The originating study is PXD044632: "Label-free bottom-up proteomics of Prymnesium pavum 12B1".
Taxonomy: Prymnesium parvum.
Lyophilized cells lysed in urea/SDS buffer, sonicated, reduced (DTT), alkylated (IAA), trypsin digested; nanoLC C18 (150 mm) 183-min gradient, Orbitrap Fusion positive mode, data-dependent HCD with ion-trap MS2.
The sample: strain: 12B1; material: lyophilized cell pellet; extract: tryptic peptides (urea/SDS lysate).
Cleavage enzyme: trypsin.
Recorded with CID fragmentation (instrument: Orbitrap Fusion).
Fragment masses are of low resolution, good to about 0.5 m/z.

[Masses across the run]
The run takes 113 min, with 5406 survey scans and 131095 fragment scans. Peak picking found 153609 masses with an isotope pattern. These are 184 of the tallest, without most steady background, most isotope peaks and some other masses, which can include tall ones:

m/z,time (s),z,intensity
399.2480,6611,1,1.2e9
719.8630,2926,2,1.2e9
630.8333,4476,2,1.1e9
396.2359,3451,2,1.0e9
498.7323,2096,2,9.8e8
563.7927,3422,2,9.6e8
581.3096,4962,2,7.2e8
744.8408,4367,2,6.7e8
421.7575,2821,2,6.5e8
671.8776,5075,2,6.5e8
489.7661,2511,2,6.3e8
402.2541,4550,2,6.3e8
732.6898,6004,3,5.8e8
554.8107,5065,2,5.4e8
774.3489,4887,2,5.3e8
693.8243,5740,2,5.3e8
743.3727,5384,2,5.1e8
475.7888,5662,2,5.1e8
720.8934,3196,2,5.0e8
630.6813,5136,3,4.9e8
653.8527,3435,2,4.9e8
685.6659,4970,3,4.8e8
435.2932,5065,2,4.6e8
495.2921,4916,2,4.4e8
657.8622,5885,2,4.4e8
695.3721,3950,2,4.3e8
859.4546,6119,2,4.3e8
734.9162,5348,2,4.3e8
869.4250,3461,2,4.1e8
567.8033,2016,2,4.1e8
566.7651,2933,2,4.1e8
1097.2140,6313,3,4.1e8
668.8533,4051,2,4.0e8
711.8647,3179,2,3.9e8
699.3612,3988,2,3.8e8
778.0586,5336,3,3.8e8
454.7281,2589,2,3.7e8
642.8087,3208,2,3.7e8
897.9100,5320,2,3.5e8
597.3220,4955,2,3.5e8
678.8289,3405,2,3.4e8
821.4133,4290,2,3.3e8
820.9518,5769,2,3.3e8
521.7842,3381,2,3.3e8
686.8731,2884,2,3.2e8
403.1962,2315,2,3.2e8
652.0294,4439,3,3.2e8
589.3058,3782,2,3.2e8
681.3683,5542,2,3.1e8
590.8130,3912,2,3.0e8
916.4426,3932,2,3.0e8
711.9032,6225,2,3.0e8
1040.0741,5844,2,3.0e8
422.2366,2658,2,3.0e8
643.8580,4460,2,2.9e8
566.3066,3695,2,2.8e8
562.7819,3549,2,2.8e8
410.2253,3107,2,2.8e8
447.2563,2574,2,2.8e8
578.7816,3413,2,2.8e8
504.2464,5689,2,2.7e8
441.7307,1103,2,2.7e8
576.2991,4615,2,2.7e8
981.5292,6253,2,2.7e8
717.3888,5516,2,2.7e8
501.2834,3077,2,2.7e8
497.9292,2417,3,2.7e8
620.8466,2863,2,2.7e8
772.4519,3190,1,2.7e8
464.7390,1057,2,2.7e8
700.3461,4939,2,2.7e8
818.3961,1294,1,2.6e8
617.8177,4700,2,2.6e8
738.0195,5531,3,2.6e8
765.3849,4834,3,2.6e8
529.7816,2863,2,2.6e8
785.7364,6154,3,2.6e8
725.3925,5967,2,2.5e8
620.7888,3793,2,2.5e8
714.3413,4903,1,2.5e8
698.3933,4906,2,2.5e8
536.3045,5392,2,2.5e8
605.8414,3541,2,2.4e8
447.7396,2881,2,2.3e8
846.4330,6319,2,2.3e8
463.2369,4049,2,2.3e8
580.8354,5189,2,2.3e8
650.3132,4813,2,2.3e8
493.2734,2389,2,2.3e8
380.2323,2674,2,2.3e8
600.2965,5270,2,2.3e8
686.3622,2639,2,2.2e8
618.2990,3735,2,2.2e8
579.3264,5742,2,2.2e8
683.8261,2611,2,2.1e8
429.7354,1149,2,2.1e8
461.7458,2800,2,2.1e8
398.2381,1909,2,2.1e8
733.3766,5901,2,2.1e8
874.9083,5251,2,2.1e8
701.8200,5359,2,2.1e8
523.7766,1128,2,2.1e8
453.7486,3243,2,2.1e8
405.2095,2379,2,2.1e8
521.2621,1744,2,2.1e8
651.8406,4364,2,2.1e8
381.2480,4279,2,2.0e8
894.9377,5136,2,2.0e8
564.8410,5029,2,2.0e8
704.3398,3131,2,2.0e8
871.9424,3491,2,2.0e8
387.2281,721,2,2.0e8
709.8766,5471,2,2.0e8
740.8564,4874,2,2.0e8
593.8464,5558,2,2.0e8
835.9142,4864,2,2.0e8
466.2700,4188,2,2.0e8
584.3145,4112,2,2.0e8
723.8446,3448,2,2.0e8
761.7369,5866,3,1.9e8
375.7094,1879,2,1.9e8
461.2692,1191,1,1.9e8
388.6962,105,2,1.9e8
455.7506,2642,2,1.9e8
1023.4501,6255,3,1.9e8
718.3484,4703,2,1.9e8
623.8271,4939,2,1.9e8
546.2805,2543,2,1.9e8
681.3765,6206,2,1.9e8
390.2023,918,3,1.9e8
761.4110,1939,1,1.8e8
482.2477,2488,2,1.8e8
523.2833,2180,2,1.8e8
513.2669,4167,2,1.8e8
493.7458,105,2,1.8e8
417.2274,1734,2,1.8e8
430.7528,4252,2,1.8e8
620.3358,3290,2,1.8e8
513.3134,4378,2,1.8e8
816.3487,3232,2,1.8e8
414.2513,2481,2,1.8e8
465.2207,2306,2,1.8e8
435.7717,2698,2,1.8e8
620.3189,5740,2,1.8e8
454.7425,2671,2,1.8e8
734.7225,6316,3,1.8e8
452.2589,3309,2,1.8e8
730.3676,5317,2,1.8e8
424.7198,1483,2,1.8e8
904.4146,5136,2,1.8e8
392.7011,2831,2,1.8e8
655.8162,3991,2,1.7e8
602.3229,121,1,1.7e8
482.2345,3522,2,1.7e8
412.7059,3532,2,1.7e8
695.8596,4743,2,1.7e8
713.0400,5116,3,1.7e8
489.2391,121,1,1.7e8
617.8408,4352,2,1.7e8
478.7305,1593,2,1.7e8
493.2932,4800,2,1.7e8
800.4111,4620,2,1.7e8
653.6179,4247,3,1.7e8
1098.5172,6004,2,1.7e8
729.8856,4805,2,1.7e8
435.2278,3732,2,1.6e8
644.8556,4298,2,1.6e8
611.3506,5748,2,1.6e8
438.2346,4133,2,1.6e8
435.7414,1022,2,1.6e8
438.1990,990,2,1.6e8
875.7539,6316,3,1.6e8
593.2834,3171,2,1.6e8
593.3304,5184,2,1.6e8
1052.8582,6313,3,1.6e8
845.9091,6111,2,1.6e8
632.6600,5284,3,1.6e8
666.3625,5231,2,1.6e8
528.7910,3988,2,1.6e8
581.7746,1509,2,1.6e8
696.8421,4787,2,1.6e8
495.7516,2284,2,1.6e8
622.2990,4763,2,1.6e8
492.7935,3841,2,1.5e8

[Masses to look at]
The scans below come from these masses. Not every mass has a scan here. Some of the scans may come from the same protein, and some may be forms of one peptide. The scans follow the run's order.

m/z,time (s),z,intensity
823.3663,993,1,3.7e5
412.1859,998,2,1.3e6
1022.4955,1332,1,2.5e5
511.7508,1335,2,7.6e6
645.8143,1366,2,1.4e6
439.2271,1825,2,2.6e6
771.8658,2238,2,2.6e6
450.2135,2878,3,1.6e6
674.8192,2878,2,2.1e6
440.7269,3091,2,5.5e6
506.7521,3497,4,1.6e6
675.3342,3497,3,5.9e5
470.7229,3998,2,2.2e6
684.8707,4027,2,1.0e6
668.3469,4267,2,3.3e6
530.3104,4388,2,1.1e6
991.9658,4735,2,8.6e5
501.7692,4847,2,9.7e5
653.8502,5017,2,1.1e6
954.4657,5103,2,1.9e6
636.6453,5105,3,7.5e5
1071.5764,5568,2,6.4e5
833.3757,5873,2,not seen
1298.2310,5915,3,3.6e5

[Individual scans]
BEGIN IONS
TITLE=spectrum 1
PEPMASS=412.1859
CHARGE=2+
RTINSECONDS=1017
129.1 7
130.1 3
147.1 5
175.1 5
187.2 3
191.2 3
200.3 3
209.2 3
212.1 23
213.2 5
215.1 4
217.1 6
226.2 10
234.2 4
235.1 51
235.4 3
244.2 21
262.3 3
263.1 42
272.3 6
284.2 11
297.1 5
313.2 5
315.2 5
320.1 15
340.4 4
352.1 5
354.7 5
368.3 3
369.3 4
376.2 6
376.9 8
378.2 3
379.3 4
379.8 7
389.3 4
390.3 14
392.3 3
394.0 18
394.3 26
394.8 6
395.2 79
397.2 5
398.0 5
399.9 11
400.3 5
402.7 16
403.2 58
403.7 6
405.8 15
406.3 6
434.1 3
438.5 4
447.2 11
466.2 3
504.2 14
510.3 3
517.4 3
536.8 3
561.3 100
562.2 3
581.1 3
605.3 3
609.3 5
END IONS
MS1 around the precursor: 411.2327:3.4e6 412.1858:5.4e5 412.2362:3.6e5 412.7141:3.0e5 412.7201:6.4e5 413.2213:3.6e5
Top hit: DFGGGGTGR
Chance of being right: 99%
Alternative assignments: none
From: RNA helicase (AB1Y20_015818, A0AB34JYU7)
Fragment annotation: {"y1": 175.1, "a2": 235.1, "b2": 263.1, "y3-H2O": 315.2, "b3": 320.1, "y4": 390.3, "precursor-H2O^2+": 403.2, "b5": 434.1, "y5": 447.2, "y6": 504.2, "y7": 561.3, "y7 M+1": 562.2}

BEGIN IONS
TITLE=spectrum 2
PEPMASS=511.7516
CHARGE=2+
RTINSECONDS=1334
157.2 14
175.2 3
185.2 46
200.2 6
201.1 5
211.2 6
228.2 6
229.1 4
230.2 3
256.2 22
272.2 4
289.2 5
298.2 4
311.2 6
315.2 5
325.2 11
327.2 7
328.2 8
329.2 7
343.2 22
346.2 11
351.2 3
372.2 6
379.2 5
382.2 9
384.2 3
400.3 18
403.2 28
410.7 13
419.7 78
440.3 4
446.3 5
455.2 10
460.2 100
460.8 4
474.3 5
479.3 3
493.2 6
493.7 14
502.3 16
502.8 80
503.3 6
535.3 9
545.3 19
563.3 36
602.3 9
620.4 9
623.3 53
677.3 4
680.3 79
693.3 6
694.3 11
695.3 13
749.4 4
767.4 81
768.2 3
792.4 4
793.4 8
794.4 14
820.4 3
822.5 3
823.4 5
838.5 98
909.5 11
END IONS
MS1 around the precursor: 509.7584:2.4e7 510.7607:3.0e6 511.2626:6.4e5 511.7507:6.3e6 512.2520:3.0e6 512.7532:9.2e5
Top hit: LAASGYGGGGGR
Chance of being right: 99%
Alternative assignments: none
From: RNA helicase (AB1Y20_015818, A0AB34JYU7)
Fragment annotation: {"a2 or y1-H2O": 157.2, "y1": 175.2, "b2": 185.2, "a3": 228.2, "b3": 256.2, "y3-NH3": 272.2, "y3": 289.2, "a4": 315.2, "b4-H2O": 325.2, "y4-H2O": 328.2, "b4": 343.2, "y4": 346.2, "a5": 372.2, "b5-H2O": 382.2, "b5": 400.3, "y5": 403.2, "y10-H2O^2+": 410.7, "y10^2+": 419.7, "y11^2+": 455.2, "y6": 460.2, "precursor-H2O^2+": 502.8, "a6": 535.3, "b6-H2O": 545.3, "b6": 563.3, "b7-H2O": 602.3, "b7": 620.4, "y7": 623.3, "b8": 677.3, "y8": 680.3, "y9-H2O": 749.4, "y9": 767.4, "y10": 838.5, "y11": 909.5}

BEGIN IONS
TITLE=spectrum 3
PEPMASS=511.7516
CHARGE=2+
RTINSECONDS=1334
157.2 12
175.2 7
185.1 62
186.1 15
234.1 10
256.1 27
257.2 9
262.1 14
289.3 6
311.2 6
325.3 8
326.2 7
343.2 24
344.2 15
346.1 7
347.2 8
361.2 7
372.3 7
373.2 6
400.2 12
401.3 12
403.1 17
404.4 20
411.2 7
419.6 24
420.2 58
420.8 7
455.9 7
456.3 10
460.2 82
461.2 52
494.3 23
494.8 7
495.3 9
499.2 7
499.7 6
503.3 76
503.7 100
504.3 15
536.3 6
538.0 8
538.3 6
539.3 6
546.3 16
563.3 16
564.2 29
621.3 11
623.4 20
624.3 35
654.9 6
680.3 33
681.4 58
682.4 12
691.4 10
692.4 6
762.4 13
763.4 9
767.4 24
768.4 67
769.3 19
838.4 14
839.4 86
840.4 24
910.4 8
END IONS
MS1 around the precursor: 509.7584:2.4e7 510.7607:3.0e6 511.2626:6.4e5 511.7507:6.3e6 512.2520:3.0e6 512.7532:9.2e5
The same precursor as scan 2 and at about the same time. Shared peaks include that scan's y4, y5, y6, y7, y8, y9, y10 and y10^2+.
Top hit: LAASGYGGGGGR
Chance of being right: 99%
Alternative assignments: none
From: RNA helicase (AB1Y20_015818, A0AB34JYU7)
Fragment annotation: {"a2 or y1-H2O": 157.2, "y1": 175.2, "b2": 185.1, "b3": 256.1, "y3": 289.3, "b4-H2O": 325.3, "b4": 343.2, "y4": 346.1, "a5": 372.3, "b5": 400.2, "y5": 403.1, "y10^2+": 419.6, "y6": 460.2, "precursor-NH3^2+": 503.7, "b6": 563.3, "y7": 623.4, "y8": 680.3, "y9": 767.4, "y10": 838.4}

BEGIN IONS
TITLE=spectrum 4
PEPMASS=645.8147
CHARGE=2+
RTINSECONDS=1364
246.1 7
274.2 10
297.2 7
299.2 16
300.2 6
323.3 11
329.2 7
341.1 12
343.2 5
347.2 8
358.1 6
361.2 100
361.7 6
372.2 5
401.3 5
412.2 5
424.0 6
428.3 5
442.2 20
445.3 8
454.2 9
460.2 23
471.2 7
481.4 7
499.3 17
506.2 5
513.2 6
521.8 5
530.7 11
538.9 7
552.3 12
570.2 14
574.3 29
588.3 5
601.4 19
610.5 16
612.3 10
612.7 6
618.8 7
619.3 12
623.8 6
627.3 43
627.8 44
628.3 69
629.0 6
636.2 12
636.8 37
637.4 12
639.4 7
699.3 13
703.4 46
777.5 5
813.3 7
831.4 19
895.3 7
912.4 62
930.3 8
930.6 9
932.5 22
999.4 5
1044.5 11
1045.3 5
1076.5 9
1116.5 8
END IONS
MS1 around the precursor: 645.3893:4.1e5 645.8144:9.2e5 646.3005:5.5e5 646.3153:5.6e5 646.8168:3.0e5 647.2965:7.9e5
Top hit: ETQTQENVSVR
Chance of being right: 99%
Alternative assignments: none
From: Upf1 domain-containing protein (AB1Y20_004783, A0AB34J050)
Fragment annotation: {"y2": 274.2, "b3-H2O": 341.1, "y3": 361.2, "b4-H2O": 442.2, "b4 or y4": 460.2, "y9^2+": 530.7, "b5-H2O": 570.2, "y5": 574.3, "b5": 588.3, "precursor-H2O^2+": 636.8, "b6-H2O": 699.3, "y6": 703.4, "b7-H2O": 813.3, "b7 or y7": 831.4, "b8-H2O": 912.4, "y8": 932.5, "b9-H2O": 999.4, "b10": 1116.5}

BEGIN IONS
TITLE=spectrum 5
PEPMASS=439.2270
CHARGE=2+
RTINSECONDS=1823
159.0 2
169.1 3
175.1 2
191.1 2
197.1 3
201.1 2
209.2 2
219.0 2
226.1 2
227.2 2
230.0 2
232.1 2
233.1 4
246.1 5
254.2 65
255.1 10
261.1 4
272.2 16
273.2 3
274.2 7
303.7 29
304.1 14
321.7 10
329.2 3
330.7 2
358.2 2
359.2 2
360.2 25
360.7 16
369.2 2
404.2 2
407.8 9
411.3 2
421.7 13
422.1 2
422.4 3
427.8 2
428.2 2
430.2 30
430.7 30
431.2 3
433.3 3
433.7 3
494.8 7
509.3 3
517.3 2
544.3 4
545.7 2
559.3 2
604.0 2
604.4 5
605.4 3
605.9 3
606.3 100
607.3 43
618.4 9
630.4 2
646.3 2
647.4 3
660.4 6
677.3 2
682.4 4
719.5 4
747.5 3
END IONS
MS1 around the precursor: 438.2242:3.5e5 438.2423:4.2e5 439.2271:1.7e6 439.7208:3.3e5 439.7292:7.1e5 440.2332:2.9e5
Top hit: unassigned

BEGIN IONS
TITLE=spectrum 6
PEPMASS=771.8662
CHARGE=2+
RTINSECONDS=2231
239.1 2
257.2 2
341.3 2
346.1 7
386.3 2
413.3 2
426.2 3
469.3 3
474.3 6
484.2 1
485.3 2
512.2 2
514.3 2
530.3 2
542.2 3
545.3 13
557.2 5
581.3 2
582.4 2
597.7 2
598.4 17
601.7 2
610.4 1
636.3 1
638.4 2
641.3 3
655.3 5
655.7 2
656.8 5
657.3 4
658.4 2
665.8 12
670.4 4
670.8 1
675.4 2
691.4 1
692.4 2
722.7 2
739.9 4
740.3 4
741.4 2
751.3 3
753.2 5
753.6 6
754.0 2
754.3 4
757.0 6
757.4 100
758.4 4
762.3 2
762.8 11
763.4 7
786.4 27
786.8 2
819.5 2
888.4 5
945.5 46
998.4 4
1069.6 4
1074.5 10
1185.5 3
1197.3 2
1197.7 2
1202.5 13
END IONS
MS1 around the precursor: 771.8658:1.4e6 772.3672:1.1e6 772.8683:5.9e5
Top hit: IVQQEGMPDAQNGR
Chance of being right: 99%
Alternative assignments: none
From: RNA helicase (AB1Y20_015818, A0AB34JYU7)
Fragment annotation: {"b3": 341.3, "y3": 346.1, "b4": 469.3, "y4": 474.3, "y5": 545.3, "b5-NH3": 581.3, "b5": 598.4, "b6": 655.3, "y12^2+": 665.8, "y7-NH3": 740.3, "y7-NH3 M+1": 741.4, "y7": 757.4, "precursor-H2O^2+": 762.8, "b7": 786.4, "y8": 888.4, "y9": 945.5, "b9": 998.4, "b10": 1069.6, "y10": 1074.5, "y11-NH3": 1185.5, "b11": 1197.7, "y11": 1202.5}

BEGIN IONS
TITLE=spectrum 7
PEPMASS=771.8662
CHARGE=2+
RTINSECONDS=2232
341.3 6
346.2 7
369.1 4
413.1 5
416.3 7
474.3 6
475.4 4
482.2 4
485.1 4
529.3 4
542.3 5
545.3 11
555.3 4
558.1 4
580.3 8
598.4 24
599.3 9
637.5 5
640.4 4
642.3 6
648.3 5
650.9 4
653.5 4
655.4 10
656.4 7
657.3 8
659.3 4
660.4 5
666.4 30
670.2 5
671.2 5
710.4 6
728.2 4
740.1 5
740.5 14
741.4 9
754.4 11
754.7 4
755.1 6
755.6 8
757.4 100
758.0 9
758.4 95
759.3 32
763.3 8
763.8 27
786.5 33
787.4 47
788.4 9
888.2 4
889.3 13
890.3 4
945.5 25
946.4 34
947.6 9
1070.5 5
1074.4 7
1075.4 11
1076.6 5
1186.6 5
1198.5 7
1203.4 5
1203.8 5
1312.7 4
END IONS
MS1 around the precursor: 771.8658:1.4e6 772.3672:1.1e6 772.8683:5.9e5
Same precursor as scan 6 and at about the same time. The peaks in common include scan 6's b5, b6, b7, y3, y4, y5, y7 and y9.
Top hit: IVQQEGMPDAQNGR
Chance of being right: 99%
Alternative assignments: none
From: RNA helicase (AB1Y20_015818, A0AB34JYU7)
Fragment annotation: {"b3": 341.3, "y3": 346.2, "y4": 474.3, "y5": 545.3, "b5-H2O": 580.3, "b5": 598.4, "b5 M+1": 599.3, "y6-H2O": 642.3, "b6": 655.4, "y12-H2O^2+ or y12-NH3^2+": 657.3, "y6": 660.4, "y7": 757.4, "precursor-NH3^2+": 763.8, "b7": 786.5, "y9": 945.5, "y12-H2O": 1312.7}

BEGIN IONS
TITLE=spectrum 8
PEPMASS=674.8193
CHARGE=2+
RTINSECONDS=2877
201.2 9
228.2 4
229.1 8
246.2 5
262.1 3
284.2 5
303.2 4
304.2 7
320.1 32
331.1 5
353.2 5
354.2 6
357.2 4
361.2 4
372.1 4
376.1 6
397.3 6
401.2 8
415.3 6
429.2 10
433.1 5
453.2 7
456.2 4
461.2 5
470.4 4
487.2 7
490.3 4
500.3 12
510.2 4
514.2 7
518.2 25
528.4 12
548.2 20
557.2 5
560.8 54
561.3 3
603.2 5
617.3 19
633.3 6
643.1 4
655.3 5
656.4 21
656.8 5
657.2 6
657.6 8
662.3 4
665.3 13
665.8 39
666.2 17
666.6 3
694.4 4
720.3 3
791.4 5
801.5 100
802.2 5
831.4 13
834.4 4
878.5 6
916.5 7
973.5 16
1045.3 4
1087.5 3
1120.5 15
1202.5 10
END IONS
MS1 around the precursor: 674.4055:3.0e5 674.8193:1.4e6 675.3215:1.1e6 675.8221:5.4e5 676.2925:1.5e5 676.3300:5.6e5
Top hit: DIFGDPADKQDK
Chance of being right: 99%
Alternative assignments: none
From: RNA helicase (AB1Y20_015818, A0AB34JYU7)
Fragment annotation: {"a2": 201.2, "b2": 229.1, "y2": 262.1, "b3": 376.1, "y7^2+": 401.2, "b4-H2O": 415.3, "b4": 433.1, "y9^2+": 487.2, "y4-H2O": 500.3, "y4": 518.2, "b5": 548.2, "y10^2+": 560.8, "y11^2+ or a6": 617.3, "y5": 633.3, "precursor-H2O^2+": 665.8, "y7": 801.5, "b8": 831.4, "y8": 916.5, "y9": 973.5, "b10": 1087.5, "y10": 1120.5, "b11": 1202.5}

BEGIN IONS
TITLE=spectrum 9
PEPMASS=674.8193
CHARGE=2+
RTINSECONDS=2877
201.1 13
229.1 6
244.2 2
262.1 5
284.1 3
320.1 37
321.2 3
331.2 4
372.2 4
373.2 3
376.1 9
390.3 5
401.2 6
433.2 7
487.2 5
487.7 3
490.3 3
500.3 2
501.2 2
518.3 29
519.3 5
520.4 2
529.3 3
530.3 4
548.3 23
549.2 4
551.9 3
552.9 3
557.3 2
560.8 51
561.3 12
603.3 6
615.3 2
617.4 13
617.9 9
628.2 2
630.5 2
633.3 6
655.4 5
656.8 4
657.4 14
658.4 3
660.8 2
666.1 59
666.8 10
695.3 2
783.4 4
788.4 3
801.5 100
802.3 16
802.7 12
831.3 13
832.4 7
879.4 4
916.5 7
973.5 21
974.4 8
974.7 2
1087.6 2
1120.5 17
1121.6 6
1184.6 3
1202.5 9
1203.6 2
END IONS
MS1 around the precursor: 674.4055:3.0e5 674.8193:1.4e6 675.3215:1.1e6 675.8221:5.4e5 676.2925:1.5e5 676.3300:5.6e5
The same precursor as scan 8 and at about the same time. Shared peaks include scan 8's y5, y7, y7^2+, y8, y9, y9^2+, y10 and y10^2+.
Top hit: DIFGDPADKQDK
Chance of being right: 99%
Alternative assignments: none
From: RNA helicase (AB1Y20_015818, A0AB34JYU7)
Fragment annotation: {"a2": 201.1, "b2": 229.1, "y2-H2O": 244.2, "y2": 262.1, "y3-H2O": 372.2, "b3": 376.1, "y3": 390.3, "y7^2+": 401.2, "b4": 433.2, "y9^2+": 487.2, "y4-H2O": 500.3, "y4-NH3": 501.2, "y4": 518.3, "y4 M+1": 519.3, "b5-H2O": 530.3, "b5": 548.3, "b5 M+1": 549.2, "y10^2+": 560.8, "y5-H2O": 615.3, "y11^2+": 617.4, "y5": 633.3, "precursor-H2O^2+": 666.1, "precursor-NH3^2+": 666.8, "y7-H2O": 783.4, "y7": 801.5, "y7 M+1": 802.3, "b8": 831.3, "b8 M+1": 832.4, "y8": 916.5, "y9": 973.5, "y9 M+1": 974.4, "b10": 1087.6, "y10": 1120.5, "y10 M+1": 1121.6, "b11-H2O": 1184.6, "b11": 1202.5, "b11 M+1": 1203.6}

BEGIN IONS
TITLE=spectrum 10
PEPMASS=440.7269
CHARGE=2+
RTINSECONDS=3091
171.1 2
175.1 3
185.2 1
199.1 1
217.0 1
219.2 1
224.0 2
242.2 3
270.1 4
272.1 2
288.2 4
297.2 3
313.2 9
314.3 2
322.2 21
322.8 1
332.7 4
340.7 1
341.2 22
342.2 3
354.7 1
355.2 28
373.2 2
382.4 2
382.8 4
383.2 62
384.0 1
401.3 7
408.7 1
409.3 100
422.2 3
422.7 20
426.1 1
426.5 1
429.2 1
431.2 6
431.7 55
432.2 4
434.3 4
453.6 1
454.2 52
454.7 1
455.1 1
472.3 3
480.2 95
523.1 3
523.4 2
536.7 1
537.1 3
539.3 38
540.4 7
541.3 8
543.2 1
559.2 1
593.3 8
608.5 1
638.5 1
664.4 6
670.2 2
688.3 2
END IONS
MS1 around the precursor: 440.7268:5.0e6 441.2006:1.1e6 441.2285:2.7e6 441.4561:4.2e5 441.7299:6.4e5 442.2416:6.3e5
Top hit: ESALASFR
Chance of being right: 99%
Alternative assignments: none
From: RNA helicase (AB1Y20_015818, A0AB34JYU7)
Fragment annotation: {"y1": 175.1, "b3-H2O": 270.1, "b3": 288.2, "y5^2+": 297.2, "y2": 322.2, "y6^2+": 332.7, "b4-H2O": 383.2, "b4": 401.3, "y3": 409.3, "precursor-H2O^2+": 431.7, "b5-H2O": 454.2, "b5": 472.3, "y4": 480.2, "b6-H2O": 541.3, "y5": 593.3, "y6": 664.4}

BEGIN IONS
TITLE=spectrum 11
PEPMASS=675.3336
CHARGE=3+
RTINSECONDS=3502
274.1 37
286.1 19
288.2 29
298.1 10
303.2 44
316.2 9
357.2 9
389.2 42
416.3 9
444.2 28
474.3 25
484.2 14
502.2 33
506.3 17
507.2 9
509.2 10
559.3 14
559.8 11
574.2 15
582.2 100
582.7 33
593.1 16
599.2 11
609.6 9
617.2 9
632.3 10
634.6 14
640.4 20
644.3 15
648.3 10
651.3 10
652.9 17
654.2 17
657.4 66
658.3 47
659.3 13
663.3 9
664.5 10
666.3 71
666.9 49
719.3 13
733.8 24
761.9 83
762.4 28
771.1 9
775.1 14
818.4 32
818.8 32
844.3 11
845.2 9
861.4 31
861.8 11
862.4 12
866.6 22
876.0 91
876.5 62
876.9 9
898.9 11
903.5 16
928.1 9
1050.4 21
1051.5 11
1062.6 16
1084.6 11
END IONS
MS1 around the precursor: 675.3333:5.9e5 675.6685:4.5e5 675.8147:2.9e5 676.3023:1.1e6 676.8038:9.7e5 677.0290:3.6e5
Top hit: LC[Carbamidomethyl]DIGLPATSIHGDRDQR
Chance of being right: 90%
Alternative assignments: none
From: RNA helicase (AB1Y20_015818, A0AB34JYU7)
Fragment annotation: {"b2": 274.1, "y2": 303.2, "b3": 389.2, "b4-H2O": 484.2, "b4": 502.2, "b5": 559.3, "y4": 574.2, "y10^2+": 593.1, "y13^2+": 733.8, "y14^2+": 761.9, "y15^2+": 818.4, "b16^2+": 861.4, "y16^2+": 876.0}

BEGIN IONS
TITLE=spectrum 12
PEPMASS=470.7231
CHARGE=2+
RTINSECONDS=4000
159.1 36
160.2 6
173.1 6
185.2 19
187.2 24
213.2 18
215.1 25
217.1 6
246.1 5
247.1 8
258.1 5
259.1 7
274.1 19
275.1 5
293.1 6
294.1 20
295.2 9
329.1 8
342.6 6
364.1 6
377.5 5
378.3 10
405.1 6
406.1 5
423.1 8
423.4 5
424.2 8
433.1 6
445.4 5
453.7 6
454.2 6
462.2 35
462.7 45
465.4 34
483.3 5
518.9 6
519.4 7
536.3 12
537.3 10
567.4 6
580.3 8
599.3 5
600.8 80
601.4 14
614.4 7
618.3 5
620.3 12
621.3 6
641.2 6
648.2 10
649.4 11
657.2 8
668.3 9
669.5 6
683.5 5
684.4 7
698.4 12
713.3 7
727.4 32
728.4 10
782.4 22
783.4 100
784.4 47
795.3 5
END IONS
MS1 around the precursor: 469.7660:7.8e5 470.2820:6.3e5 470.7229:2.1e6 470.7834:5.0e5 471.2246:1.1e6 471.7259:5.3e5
Top hit: SADMLEFK
Chance of being right: 99%
Alternative assignments: none
From: RNA helicase (AB1Y20_015818, A0AB34JYU7)
Fragment annotation: {"b2": 159.1, "a3": 246.1, "b3": 274.1, "y2": 294.1, "b4": 405.1, "y3": 423.4, "precursor-NH3^2+": 462.7, "y4-NH3": 519.4, "y4": 536.3, "y5-H2O": 649.4, "y6": 782.4}

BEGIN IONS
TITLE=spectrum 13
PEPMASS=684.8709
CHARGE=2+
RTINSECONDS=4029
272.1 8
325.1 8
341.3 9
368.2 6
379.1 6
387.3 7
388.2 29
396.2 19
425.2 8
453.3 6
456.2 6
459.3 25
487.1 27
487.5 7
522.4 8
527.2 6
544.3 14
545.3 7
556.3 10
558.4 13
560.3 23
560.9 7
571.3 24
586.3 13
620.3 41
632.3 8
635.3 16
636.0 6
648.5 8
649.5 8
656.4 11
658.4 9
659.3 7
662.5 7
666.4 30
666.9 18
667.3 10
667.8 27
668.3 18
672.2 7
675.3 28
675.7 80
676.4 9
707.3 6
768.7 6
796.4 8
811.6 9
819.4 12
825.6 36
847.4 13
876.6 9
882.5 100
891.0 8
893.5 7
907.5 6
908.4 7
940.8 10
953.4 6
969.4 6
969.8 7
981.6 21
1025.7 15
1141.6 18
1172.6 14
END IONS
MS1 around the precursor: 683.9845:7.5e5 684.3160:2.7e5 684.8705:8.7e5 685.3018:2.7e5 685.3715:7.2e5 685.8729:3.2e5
Top hit: LNC[Carbamidomethyl]VGPAVVAAAAR
Chance of being right: 99%
Alternative assignments: none
From: RmlD-like substrate binding domain-containing protein (AB1Y20_015939, A0AB34JY56)
Fragment annotation: {"b3 or y4": 388.2, "y5": 459.3, "b4": 487.1, "b5-NH3": 527.2, "b5": 544.3, "b5 M+1": 545.3, "y6": 558.4, "y12^2+": 571.3, "precursor-H2O^2+": 675.7, "b8": 811.6, "y9": 825.6, "y10": 882.5, "b9-NH3": 893.5, "a10": 953.4, "y11": 981.6, "y12": 1141.6}

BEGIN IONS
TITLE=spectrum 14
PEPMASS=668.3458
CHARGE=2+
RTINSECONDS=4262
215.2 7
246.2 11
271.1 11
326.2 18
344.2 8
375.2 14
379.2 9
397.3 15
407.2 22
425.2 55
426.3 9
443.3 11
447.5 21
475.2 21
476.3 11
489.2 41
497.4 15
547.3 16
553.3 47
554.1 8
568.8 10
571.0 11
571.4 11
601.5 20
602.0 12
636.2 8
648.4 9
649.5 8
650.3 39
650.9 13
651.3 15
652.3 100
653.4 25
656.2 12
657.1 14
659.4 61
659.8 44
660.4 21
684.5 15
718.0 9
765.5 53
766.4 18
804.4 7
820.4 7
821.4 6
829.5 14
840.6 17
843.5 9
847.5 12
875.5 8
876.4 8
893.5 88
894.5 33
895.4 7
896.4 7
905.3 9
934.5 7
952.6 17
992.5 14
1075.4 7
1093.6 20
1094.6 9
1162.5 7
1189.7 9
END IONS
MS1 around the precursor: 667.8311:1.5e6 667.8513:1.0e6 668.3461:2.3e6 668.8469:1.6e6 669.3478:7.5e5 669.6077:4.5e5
Top hit: ELTVQIYNEAR
Chance of being right: 99%
Alternative assignments: none
From: RNA helicase (AB1Y20_015818, A0AB34JYU7)
Fragment annotation: {"a2": 215.2, "y2": 246.2, "b3-H2O": 326.2, "b3": 344.2, "y3": 375.2, "b4-H2O": 425.2, "b4-H2O M+1": 426.3, "b4": 443.3, "y7^2+": 447.5, "y4": 489.2, "y9^2+": 547.3, "b5-H2O": 553.3, "b5-H2O M+1": 554.1, "b5": 571.4, "y5": 652.3, "y5 M+1": 653.4, "precursor-H2O^2+": 659.4, "b6": 684.5, "y6": 765.5, "y6 M+1": 766.4, "b7-H2O": 829.5, "b7": 847.5, "y7-H2O": 875.5, "y7": 893.5, "y7 M+1": 894.5, "y8": 992.5, "y9": 1093.6, "y9 M+1": 1094.6, "y10-NH3": 1189.7}

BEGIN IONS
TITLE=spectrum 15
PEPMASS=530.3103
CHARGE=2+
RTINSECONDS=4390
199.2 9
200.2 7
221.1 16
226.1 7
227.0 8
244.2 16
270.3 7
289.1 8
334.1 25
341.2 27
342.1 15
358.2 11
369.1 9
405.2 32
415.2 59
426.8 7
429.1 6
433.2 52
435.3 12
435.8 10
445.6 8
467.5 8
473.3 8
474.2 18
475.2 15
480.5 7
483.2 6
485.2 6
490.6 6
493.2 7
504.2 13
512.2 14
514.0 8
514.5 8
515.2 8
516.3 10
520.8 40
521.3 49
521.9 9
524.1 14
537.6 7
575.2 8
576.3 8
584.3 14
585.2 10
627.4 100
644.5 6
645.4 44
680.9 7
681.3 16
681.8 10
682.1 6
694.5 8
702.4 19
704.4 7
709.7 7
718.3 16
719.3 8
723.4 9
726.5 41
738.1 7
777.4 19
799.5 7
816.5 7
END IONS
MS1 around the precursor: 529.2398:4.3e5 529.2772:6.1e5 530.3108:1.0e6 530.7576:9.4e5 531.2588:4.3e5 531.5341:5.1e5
Top hit: YGLVVLGNPK
Chance of being right: 99%
Alternative assignments: none
From: Upf1 domain-containing protein (AB1Y20_004783, A0AB34J050)
Fragment annotation: {"b2": 221.1, "y2-H2O": 226.1, "y2": 244.2, "b3": 334.1, "y3": 358.2, "a4": 405.2, "y4": 415.2, "b4": 433.2, "precursor-H2O^2+": 521.3, "y6": 627.4, "b6": 645.4, "b7": 702.4, "y7": 726.5, "b8-NH3": 799.5, "b8": 816.5}

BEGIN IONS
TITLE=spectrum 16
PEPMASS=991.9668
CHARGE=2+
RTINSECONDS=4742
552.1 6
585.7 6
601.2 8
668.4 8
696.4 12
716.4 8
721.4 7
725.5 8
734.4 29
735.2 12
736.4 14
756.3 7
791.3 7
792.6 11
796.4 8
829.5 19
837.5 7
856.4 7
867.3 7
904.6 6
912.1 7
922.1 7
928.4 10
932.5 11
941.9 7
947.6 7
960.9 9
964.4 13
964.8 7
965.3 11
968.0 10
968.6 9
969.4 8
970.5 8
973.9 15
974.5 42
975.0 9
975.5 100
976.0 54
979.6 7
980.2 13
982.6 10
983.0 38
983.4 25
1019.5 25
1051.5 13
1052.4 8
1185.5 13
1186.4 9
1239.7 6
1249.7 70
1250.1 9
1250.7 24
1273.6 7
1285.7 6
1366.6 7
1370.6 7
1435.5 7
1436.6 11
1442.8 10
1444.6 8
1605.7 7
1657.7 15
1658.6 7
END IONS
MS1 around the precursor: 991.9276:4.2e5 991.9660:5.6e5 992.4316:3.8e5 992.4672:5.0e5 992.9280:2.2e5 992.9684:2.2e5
Top hit: GPYTEADPTSPLNVYGSSK
Chance of being right: 90%
Alternative assignments: none
From: RmlD-like substrate binding domain-containing protein (AB1Y20_015939, A0AB34JY56)
Fragment annotation: {"b6-H2O": 601.2, "b7-H2O": 716.4, "b7": 734.4, "y7-H2O": 736.4, "b9": 932.5, "y9-NH3": 947.6, "y9": 964.4, "precursor-H2O^2+": 983.0, "b10": 1019.5, "y10": 1051.5, "y10 M+1": 1052.4, "y12": 1249.7, "b14": 1442.8, "b15": 1605.7}

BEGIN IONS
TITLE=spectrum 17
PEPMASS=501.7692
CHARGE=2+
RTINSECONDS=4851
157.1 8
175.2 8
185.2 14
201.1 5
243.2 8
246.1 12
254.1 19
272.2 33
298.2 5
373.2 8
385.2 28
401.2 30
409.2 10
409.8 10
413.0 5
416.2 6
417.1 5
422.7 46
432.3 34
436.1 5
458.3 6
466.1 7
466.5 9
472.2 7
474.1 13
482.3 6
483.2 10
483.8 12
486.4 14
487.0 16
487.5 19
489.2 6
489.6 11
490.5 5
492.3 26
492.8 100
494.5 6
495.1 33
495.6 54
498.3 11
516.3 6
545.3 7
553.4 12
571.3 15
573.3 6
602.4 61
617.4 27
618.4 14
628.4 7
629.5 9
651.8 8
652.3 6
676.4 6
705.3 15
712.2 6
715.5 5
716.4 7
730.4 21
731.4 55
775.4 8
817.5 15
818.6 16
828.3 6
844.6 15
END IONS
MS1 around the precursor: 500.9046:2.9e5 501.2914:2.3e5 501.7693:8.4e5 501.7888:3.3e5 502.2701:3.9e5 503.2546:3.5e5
Top hit: ASIEGLWAR
Chance of being right: 99%
Alternative assignments: none
From: Inosine/uridine-preferring nucleoside hydrolase domain-containing protein (AB1Y20_003615, A0AB34J855)
Fragment annotation: {"y1-H2O": 157.1, "y1": 175.2, "y2": 246.1, "b3-H2O": 254.1, "b3": 272.2, "b4": 401.2, "y7^2+": 422.7, "y3": 432.3, "b5": 458.3, "y8^2+": 466.5, "precursor-H2O^2+": 492.8, "y4": 545.3, "b6": 571.3, "y5": 602.4, "y6": 731.4, "b8": 828.3, "y7": 844.6}

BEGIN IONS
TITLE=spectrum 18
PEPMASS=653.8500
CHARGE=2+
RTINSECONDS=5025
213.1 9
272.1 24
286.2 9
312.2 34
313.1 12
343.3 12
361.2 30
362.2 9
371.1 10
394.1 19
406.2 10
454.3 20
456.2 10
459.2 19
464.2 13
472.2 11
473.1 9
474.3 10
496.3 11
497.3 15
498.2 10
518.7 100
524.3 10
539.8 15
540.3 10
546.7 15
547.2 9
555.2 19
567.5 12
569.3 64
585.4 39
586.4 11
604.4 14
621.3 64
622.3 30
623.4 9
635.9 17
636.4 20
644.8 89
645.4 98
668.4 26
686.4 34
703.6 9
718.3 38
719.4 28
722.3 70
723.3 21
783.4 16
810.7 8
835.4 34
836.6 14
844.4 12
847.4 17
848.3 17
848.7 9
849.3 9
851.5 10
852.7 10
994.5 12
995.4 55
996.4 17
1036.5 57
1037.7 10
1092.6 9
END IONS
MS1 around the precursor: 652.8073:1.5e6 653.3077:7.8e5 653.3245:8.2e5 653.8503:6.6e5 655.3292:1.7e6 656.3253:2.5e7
Top hit: GVITTLTPSFDR
Chance of being right: 99%
Alternative assignments: none
From: Inosine/uridine-preferring nucleoside hydrolase domain-containing protein (AB1Y20_003615, A0AB34J855)
Fragment annotation: {"y2-H2O": 272.1, "a4": 343.3, "b4": 371.1, "b5-H2O": 454.3, "b5": 472.2, "y4": 524.3, "b6": 585.4, "b6 M+1": 586.4, "y5": 621.3, "y5 M+1": 622.3, "precursor-H2O^2+": 644.8, "b7-H2O": 668.4, "b7": 686.4, "y6": 722.3, "y6 M+1": 723.3, "b8": 783.4, "y7": 835.4, "y7 M+1": 836.6}

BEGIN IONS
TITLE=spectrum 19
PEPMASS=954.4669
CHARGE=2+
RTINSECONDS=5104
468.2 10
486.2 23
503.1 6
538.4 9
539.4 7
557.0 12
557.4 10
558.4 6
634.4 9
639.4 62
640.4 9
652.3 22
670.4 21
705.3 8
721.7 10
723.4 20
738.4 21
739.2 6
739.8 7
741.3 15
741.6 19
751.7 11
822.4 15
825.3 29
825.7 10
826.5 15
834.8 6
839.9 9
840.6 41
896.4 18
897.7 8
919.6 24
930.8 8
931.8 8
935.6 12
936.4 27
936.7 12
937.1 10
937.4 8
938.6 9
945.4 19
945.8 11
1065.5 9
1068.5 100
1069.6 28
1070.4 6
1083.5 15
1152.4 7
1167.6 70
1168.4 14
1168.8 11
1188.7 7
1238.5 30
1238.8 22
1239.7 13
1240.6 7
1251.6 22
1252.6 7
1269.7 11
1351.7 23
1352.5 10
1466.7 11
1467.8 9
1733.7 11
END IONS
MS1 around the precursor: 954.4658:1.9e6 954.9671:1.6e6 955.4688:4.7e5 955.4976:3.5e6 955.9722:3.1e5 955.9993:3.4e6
Top hit: APATTDLAVDGASVTTFDR
Chance of being right: 99%
Alternative assignments: none
From: RmlD-like substrate binding domain-containing protein (AB1Y20_015939, A0AB34JY56)
Fragment annotation: {"y4": 538.4, "b6": 557.4, "y5": 639.4, "y5 M+1": 640.4, "b7-H2O": 652.3, "b7": 670.4, "b8-H2O": 723.4, "y6": 738.4, "y6 M+1": 739.2, "b8": 741.6, "b9-H2O": 822.4, "y7": 825.3, "y16^2+": 834.8, "b9": 840.6, "y8": 896.4, "y9-H2O": 935.6, "y9-NH3": 936.4, "precursor-H2O^2+": 945.4, "b12-H2O": 1065.5, "y10": 1068.5, "y10 M+1": 1069.6, "b12": 1083.5, "b13-H2O": 1152.4, "y11": 1167.6, "y11 M+1": 1168.4, "y12": 1238.5, "b14-H2O": 1251.6, "b14-H2O M+1": 1252.6, "b14": 1269.7, "y13": 1351.7, "y14": 1466.7, "y14 M+1": 1467.8, "b18": 1733.7}

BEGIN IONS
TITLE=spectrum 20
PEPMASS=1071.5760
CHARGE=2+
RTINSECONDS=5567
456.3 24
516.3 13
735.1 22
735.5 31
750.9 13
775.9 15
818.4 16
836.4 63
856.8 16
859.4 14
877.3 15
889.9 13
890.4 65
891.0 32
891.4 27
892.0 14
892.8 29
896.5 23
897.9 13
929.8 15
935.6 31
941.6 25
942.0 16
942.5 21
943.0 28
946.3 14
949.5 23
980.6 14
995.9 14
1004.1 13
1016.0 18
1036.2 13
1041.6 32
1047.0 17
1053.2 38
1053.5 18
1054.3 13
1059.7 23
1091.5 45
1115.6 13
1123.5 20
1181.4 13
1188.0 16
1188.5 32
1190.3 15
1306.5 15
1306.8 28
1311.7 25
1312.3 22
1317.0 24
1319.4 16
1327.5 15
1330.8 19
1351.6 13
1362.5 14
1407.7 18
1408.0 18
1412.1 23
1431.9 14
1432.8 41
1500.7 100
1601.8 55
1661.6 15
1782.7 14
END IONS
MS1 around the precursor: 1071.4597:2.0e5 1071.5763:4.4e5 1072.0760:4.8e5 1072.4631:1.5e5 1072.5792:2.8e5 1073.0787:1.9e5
Top hit: LLSAGVTPAQIGVVTPYDGQR
Chance of being right: 90%
Alternative assignments: none
From: Upf1 domain-containing protein (AB1Y20_004783, A0AB34J050)
Fragment annotation: {"y6": 735.5, "y14^2+": 750.9, "y7-H2O": 818.4, "y7": 836.4, "y8": 935.6, "y10": 1091.5, "b14": 1306.8, "b15": 1408.0, "y14": 1500.7, "y15": 1601.8}

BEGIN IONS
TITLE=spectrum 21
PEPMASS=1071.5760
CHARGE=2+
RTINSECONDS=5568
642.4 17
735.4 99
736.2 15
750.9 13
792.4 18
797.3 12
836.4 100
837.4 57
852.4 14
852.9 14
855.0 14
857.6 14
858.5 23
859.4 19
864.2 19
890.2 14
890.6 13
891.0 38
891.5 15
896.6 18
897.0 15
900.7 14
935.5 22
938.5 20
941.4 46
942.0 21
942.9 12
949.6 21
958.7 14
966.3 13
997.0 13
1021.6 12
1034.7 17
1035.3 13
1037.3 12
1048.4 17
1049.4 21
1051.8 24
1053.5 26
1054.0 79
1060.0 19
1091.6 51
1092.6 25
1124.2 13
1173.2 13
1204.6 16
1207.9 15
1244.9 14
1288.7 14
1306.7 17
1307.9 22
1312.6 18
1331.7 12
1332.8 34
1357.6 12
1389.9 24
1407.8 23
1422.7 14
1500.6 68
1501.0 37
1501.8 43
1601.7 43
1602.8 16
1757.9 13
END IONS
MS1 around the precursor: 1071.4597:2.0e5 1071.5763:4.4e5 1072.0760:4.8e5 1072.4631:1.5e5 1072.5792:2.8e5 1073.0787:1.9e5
Same precursor as scan 20 and at about the same time. The peaks in common include that scan's b15, y6, y7, y8, y10, y14, y14^2+ and y15.
Top hit: LLSAGVTPAQIGVVTPYDGQR
Chance of being right: 99%
Alternative assignments: none
From: Upf1 domain-containing protein (AB1Y20_004783, A0AB34J050)
Fragment annotation: {"b7": 642.4, "y6": 735.4, "y14^2+": 750.9, "b9-H2O or y15-H2O^2+": 792.4, "y7": 836.4, "y7 M+1": 837.4, "y8": 935.5, "b10": 938.5, "y19^2+": 958.7, "y9 or b11-NH3": 1034.7, "b11": 1051.8, "y10": 1091.6, "y10 M+1": 1092.6, "y11": 1204.6, "b13": 1207.9, "b14-H2O": 1288.7, "b14": 1306.7, "y12": 1332.8, "b15-H2O": 1389.9, "b15": 1407.8, "y14": 1500.6, "y15": 1601.7, "y15 M+1": 1602.8, "y17": 1757.9}

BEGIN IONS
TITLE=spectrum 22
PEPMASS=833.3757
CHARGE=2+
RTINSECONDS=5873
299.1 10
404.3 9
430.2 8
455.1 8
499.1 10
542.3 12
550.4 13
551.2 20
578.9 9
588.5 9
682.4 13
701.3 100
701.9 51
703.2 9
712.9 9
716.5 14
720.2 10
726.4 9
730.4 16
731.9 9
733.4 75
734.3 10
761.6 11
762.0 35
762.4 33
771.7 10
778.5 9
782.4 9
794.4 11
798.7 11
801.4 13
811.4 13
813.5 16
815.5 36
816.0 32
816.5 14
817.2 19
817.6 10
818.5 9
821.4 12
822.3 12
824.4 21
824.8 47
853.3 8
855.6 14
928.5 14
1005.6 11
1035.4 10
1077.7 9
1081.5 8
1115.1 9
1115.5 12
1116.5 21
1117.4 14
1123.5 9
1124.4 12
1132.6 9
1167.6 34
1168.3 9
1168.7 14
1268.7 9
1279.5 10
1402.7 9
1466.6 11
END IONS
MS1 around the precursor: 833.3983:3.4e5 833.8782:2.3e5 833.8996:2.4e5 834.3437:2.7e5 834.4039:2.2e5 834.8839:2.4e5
Top hit: TVWYSTDYVFDGGR
Chance of being right: 99%
Alternative assignments: none
From: RmlD-like substrate binding domain-containing protein (AB1Y20_015939, A0AB34JY56)
Fragment annotation: {"y4": 404.3, "b4": 550.4, "y5": 551.2, "y12^2+": 733.4, "y7": 813.5, "precursor-H2O^2+": 824.8, "b7": 853.3, "y8": 928.5, "b9": 1115.5, "y10": 1116.5, "y10 M+1": 1117.4, "y11": 1279.5}

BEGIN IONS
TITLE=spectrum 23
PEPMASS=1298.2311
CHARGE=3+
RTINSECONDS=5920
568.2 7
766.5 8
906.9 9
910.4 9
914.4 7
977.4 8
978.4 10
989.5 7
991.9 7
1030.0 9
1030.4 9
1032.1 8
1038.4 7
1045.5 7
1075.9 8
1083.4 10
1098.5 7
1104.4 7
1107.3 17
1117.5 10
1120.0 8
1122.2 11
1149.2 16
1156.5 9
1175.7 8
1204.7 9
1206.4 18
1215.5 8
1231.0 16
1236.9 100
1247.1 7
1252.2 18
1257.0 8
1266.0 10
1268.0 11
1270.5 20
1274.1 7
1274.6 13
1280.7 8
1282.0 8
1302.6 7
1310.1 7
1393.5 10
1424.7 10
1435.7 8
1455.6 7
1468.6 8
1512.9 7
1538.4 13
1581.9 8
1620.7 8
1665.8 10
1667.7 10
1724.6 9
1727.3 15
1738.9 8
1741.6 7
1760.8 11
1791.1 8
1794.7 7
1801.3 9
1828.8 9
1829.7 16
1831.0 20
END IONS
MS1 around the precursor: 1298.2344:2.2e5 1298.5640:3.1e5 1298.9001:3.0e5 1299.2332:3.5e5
Top hit: ALPSAGAELDEGYDHAGGVDGGDASLNFVEDDADDAASAK
Chance of being right: 90%
Alternative assignments: none
From: Upf1 domain-containing protein (AB1Y20_004783, A0AB34J050)
Fragment annotation: {"b7": 568.2, "y10": 978.4, "b21^2+": 991.9, "b24-H2O^2+": 1104.4, "y11": 1107.3, "y23^2+": 1120.0, "b26-H2O^2+ or y37^3+": 1204.7, "y12": 1206.4, "y38^3+": 1236.9, "b27^2+": 1270.5, "b13": 1274.6, "y27^2+": 1310.1, "b29^2+": 1393.5, "y16": 1667.7, "y35^2+": 1727.3, "b37^2+": 1794.7, "b38-NH3^2+ or b38-H2O^2+": 1829.7}

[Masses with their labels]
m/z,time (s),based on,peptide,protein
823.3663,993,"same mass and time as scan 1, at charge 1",DFGGGGTGR,RNA helicase (A0AB34JYU7)
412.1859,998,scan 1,DFGGGGTGR,RNA helicase (A0AB34JYU7)
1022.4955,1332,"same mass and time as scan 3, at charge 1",LAASGYGGGGGR,RNA helicase (A0AB34JYU7)
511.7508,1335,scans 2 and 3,LAASGYGGGGGR,RNA helicase (A0AB34JYU7)
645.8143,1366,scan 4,ETQTQENVSVR,Upf1 domain-containing protein (A0AB34J050)
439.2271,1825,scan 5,not assigned,-
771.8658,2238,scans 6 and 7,IVQQEGMPDAQNGR,RNA helicase (A0AB34JYU7)
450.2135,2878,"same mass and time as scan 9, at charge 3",DIFGDPADKQDK,RNA helicase (A0AB34JYU7)
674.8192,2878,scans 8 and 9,DIFGDPADKQDK,RNA helicase (A0AB34JYU7)
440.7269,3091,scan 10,ESALASFR,RNA helicase (A0AB34JYU7)
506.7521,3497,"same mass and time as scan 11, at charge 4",LC[Carbamidomethyl]DIGLPATSIHGDRDQR,RNA helicase (A0AB34JYU7)
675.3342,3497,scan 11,LC[Carbamidomethyl]DIGLPATSIHGDRDQR,RNA helicase (A0AB34JYU7)
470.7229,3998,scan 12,SADMLEFK,RNA helicase (A0AB34JYU7)
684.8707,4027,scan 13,LNC[Carbamidomethyl]VGPAVVAAAAR,RmlD-like substrate binding domain-containing protein (A0AB34JY56)
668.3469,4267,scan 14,ELTVQIYNEAR,RNA helicase (A0AB34JYU7)
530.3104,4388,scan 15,YGLVVLGNPK,Upf1 domain-containing protein (A0AB34J050)
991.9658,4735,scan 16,GPYTEADPTSPLNVYGSSK,RmlD-like substrate binding domain-containing protein (A0AB34JY56)
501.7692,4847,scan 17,ASIEGLWAR,Inosine/uridine-preferring nucleoside hydrolase domain-containing protein (A0AB34J855)
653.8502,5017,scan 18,GVITTLTPSFDR,Inosine/uridine-preferring nucleoside hydrolase domain-containing protein (A0AB34J855)
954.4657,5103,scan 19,APATTDLAVDGASVTTFDR,RmlD-like substrate binding domain-containing protein (A0AB34JY56)
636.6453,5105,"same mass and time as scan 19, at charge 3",APATTDLAVDGASVTTFDR,RmlD-like substrate binding domain-containing protein (A0AB34JY56)
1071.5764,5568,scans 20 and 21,LLSAGVTPAQIGVVTPYDGQR,Upf1 domain-containing protein (A0AB34J050)
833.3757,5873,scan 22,TVWYSTDYVFDGGR,RmlD-like substrate binding domain-containing protein (A0AB34JY56)
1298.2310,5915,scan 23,ALPSAGAELDEGYDHAGGVDGGDASLNFVEDDADDAASAK,Upf1 domain-containing protein (A0AB34J050)

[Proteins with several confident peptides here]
- Scans 1, 2, 3, 6, 7, 8, 9, 10, 11, 12 and 14: 8 peptides of RNA helicase (AB1Y20_015818, A0AB34JYU7). These scans cover residues 198-206, 234-245, 356-366, 443-456, 531-556, 559-566 and 653-664 of its 717 residues.
- Scans 4, 15, 20, 21 and 23: 4 peptides of Upf1 domain-containing protein (AB1Y20_004783, A0AB34J050). These scans cover residues 62-101, 307-317, 766-786 and 854-863 of its 1090 residues.
- Scans 13, 16, 19 and 22: 4 peptides of RmlD-like substrate binding domain-containing protein (AB1Y20_015939, A0AB34JY56). These scans cover residues 2-20, 272-285, 291-304 and 309-327 of its 346 residues.
- Scans 17 and 18: 2 peptides of Inosine/uridine-preferring nucleoside hydrolase domain-containing protein (AB1Y20_003615, A0AB34J855). These scans cover residues 106-117 and 303-311 of its 882 residues.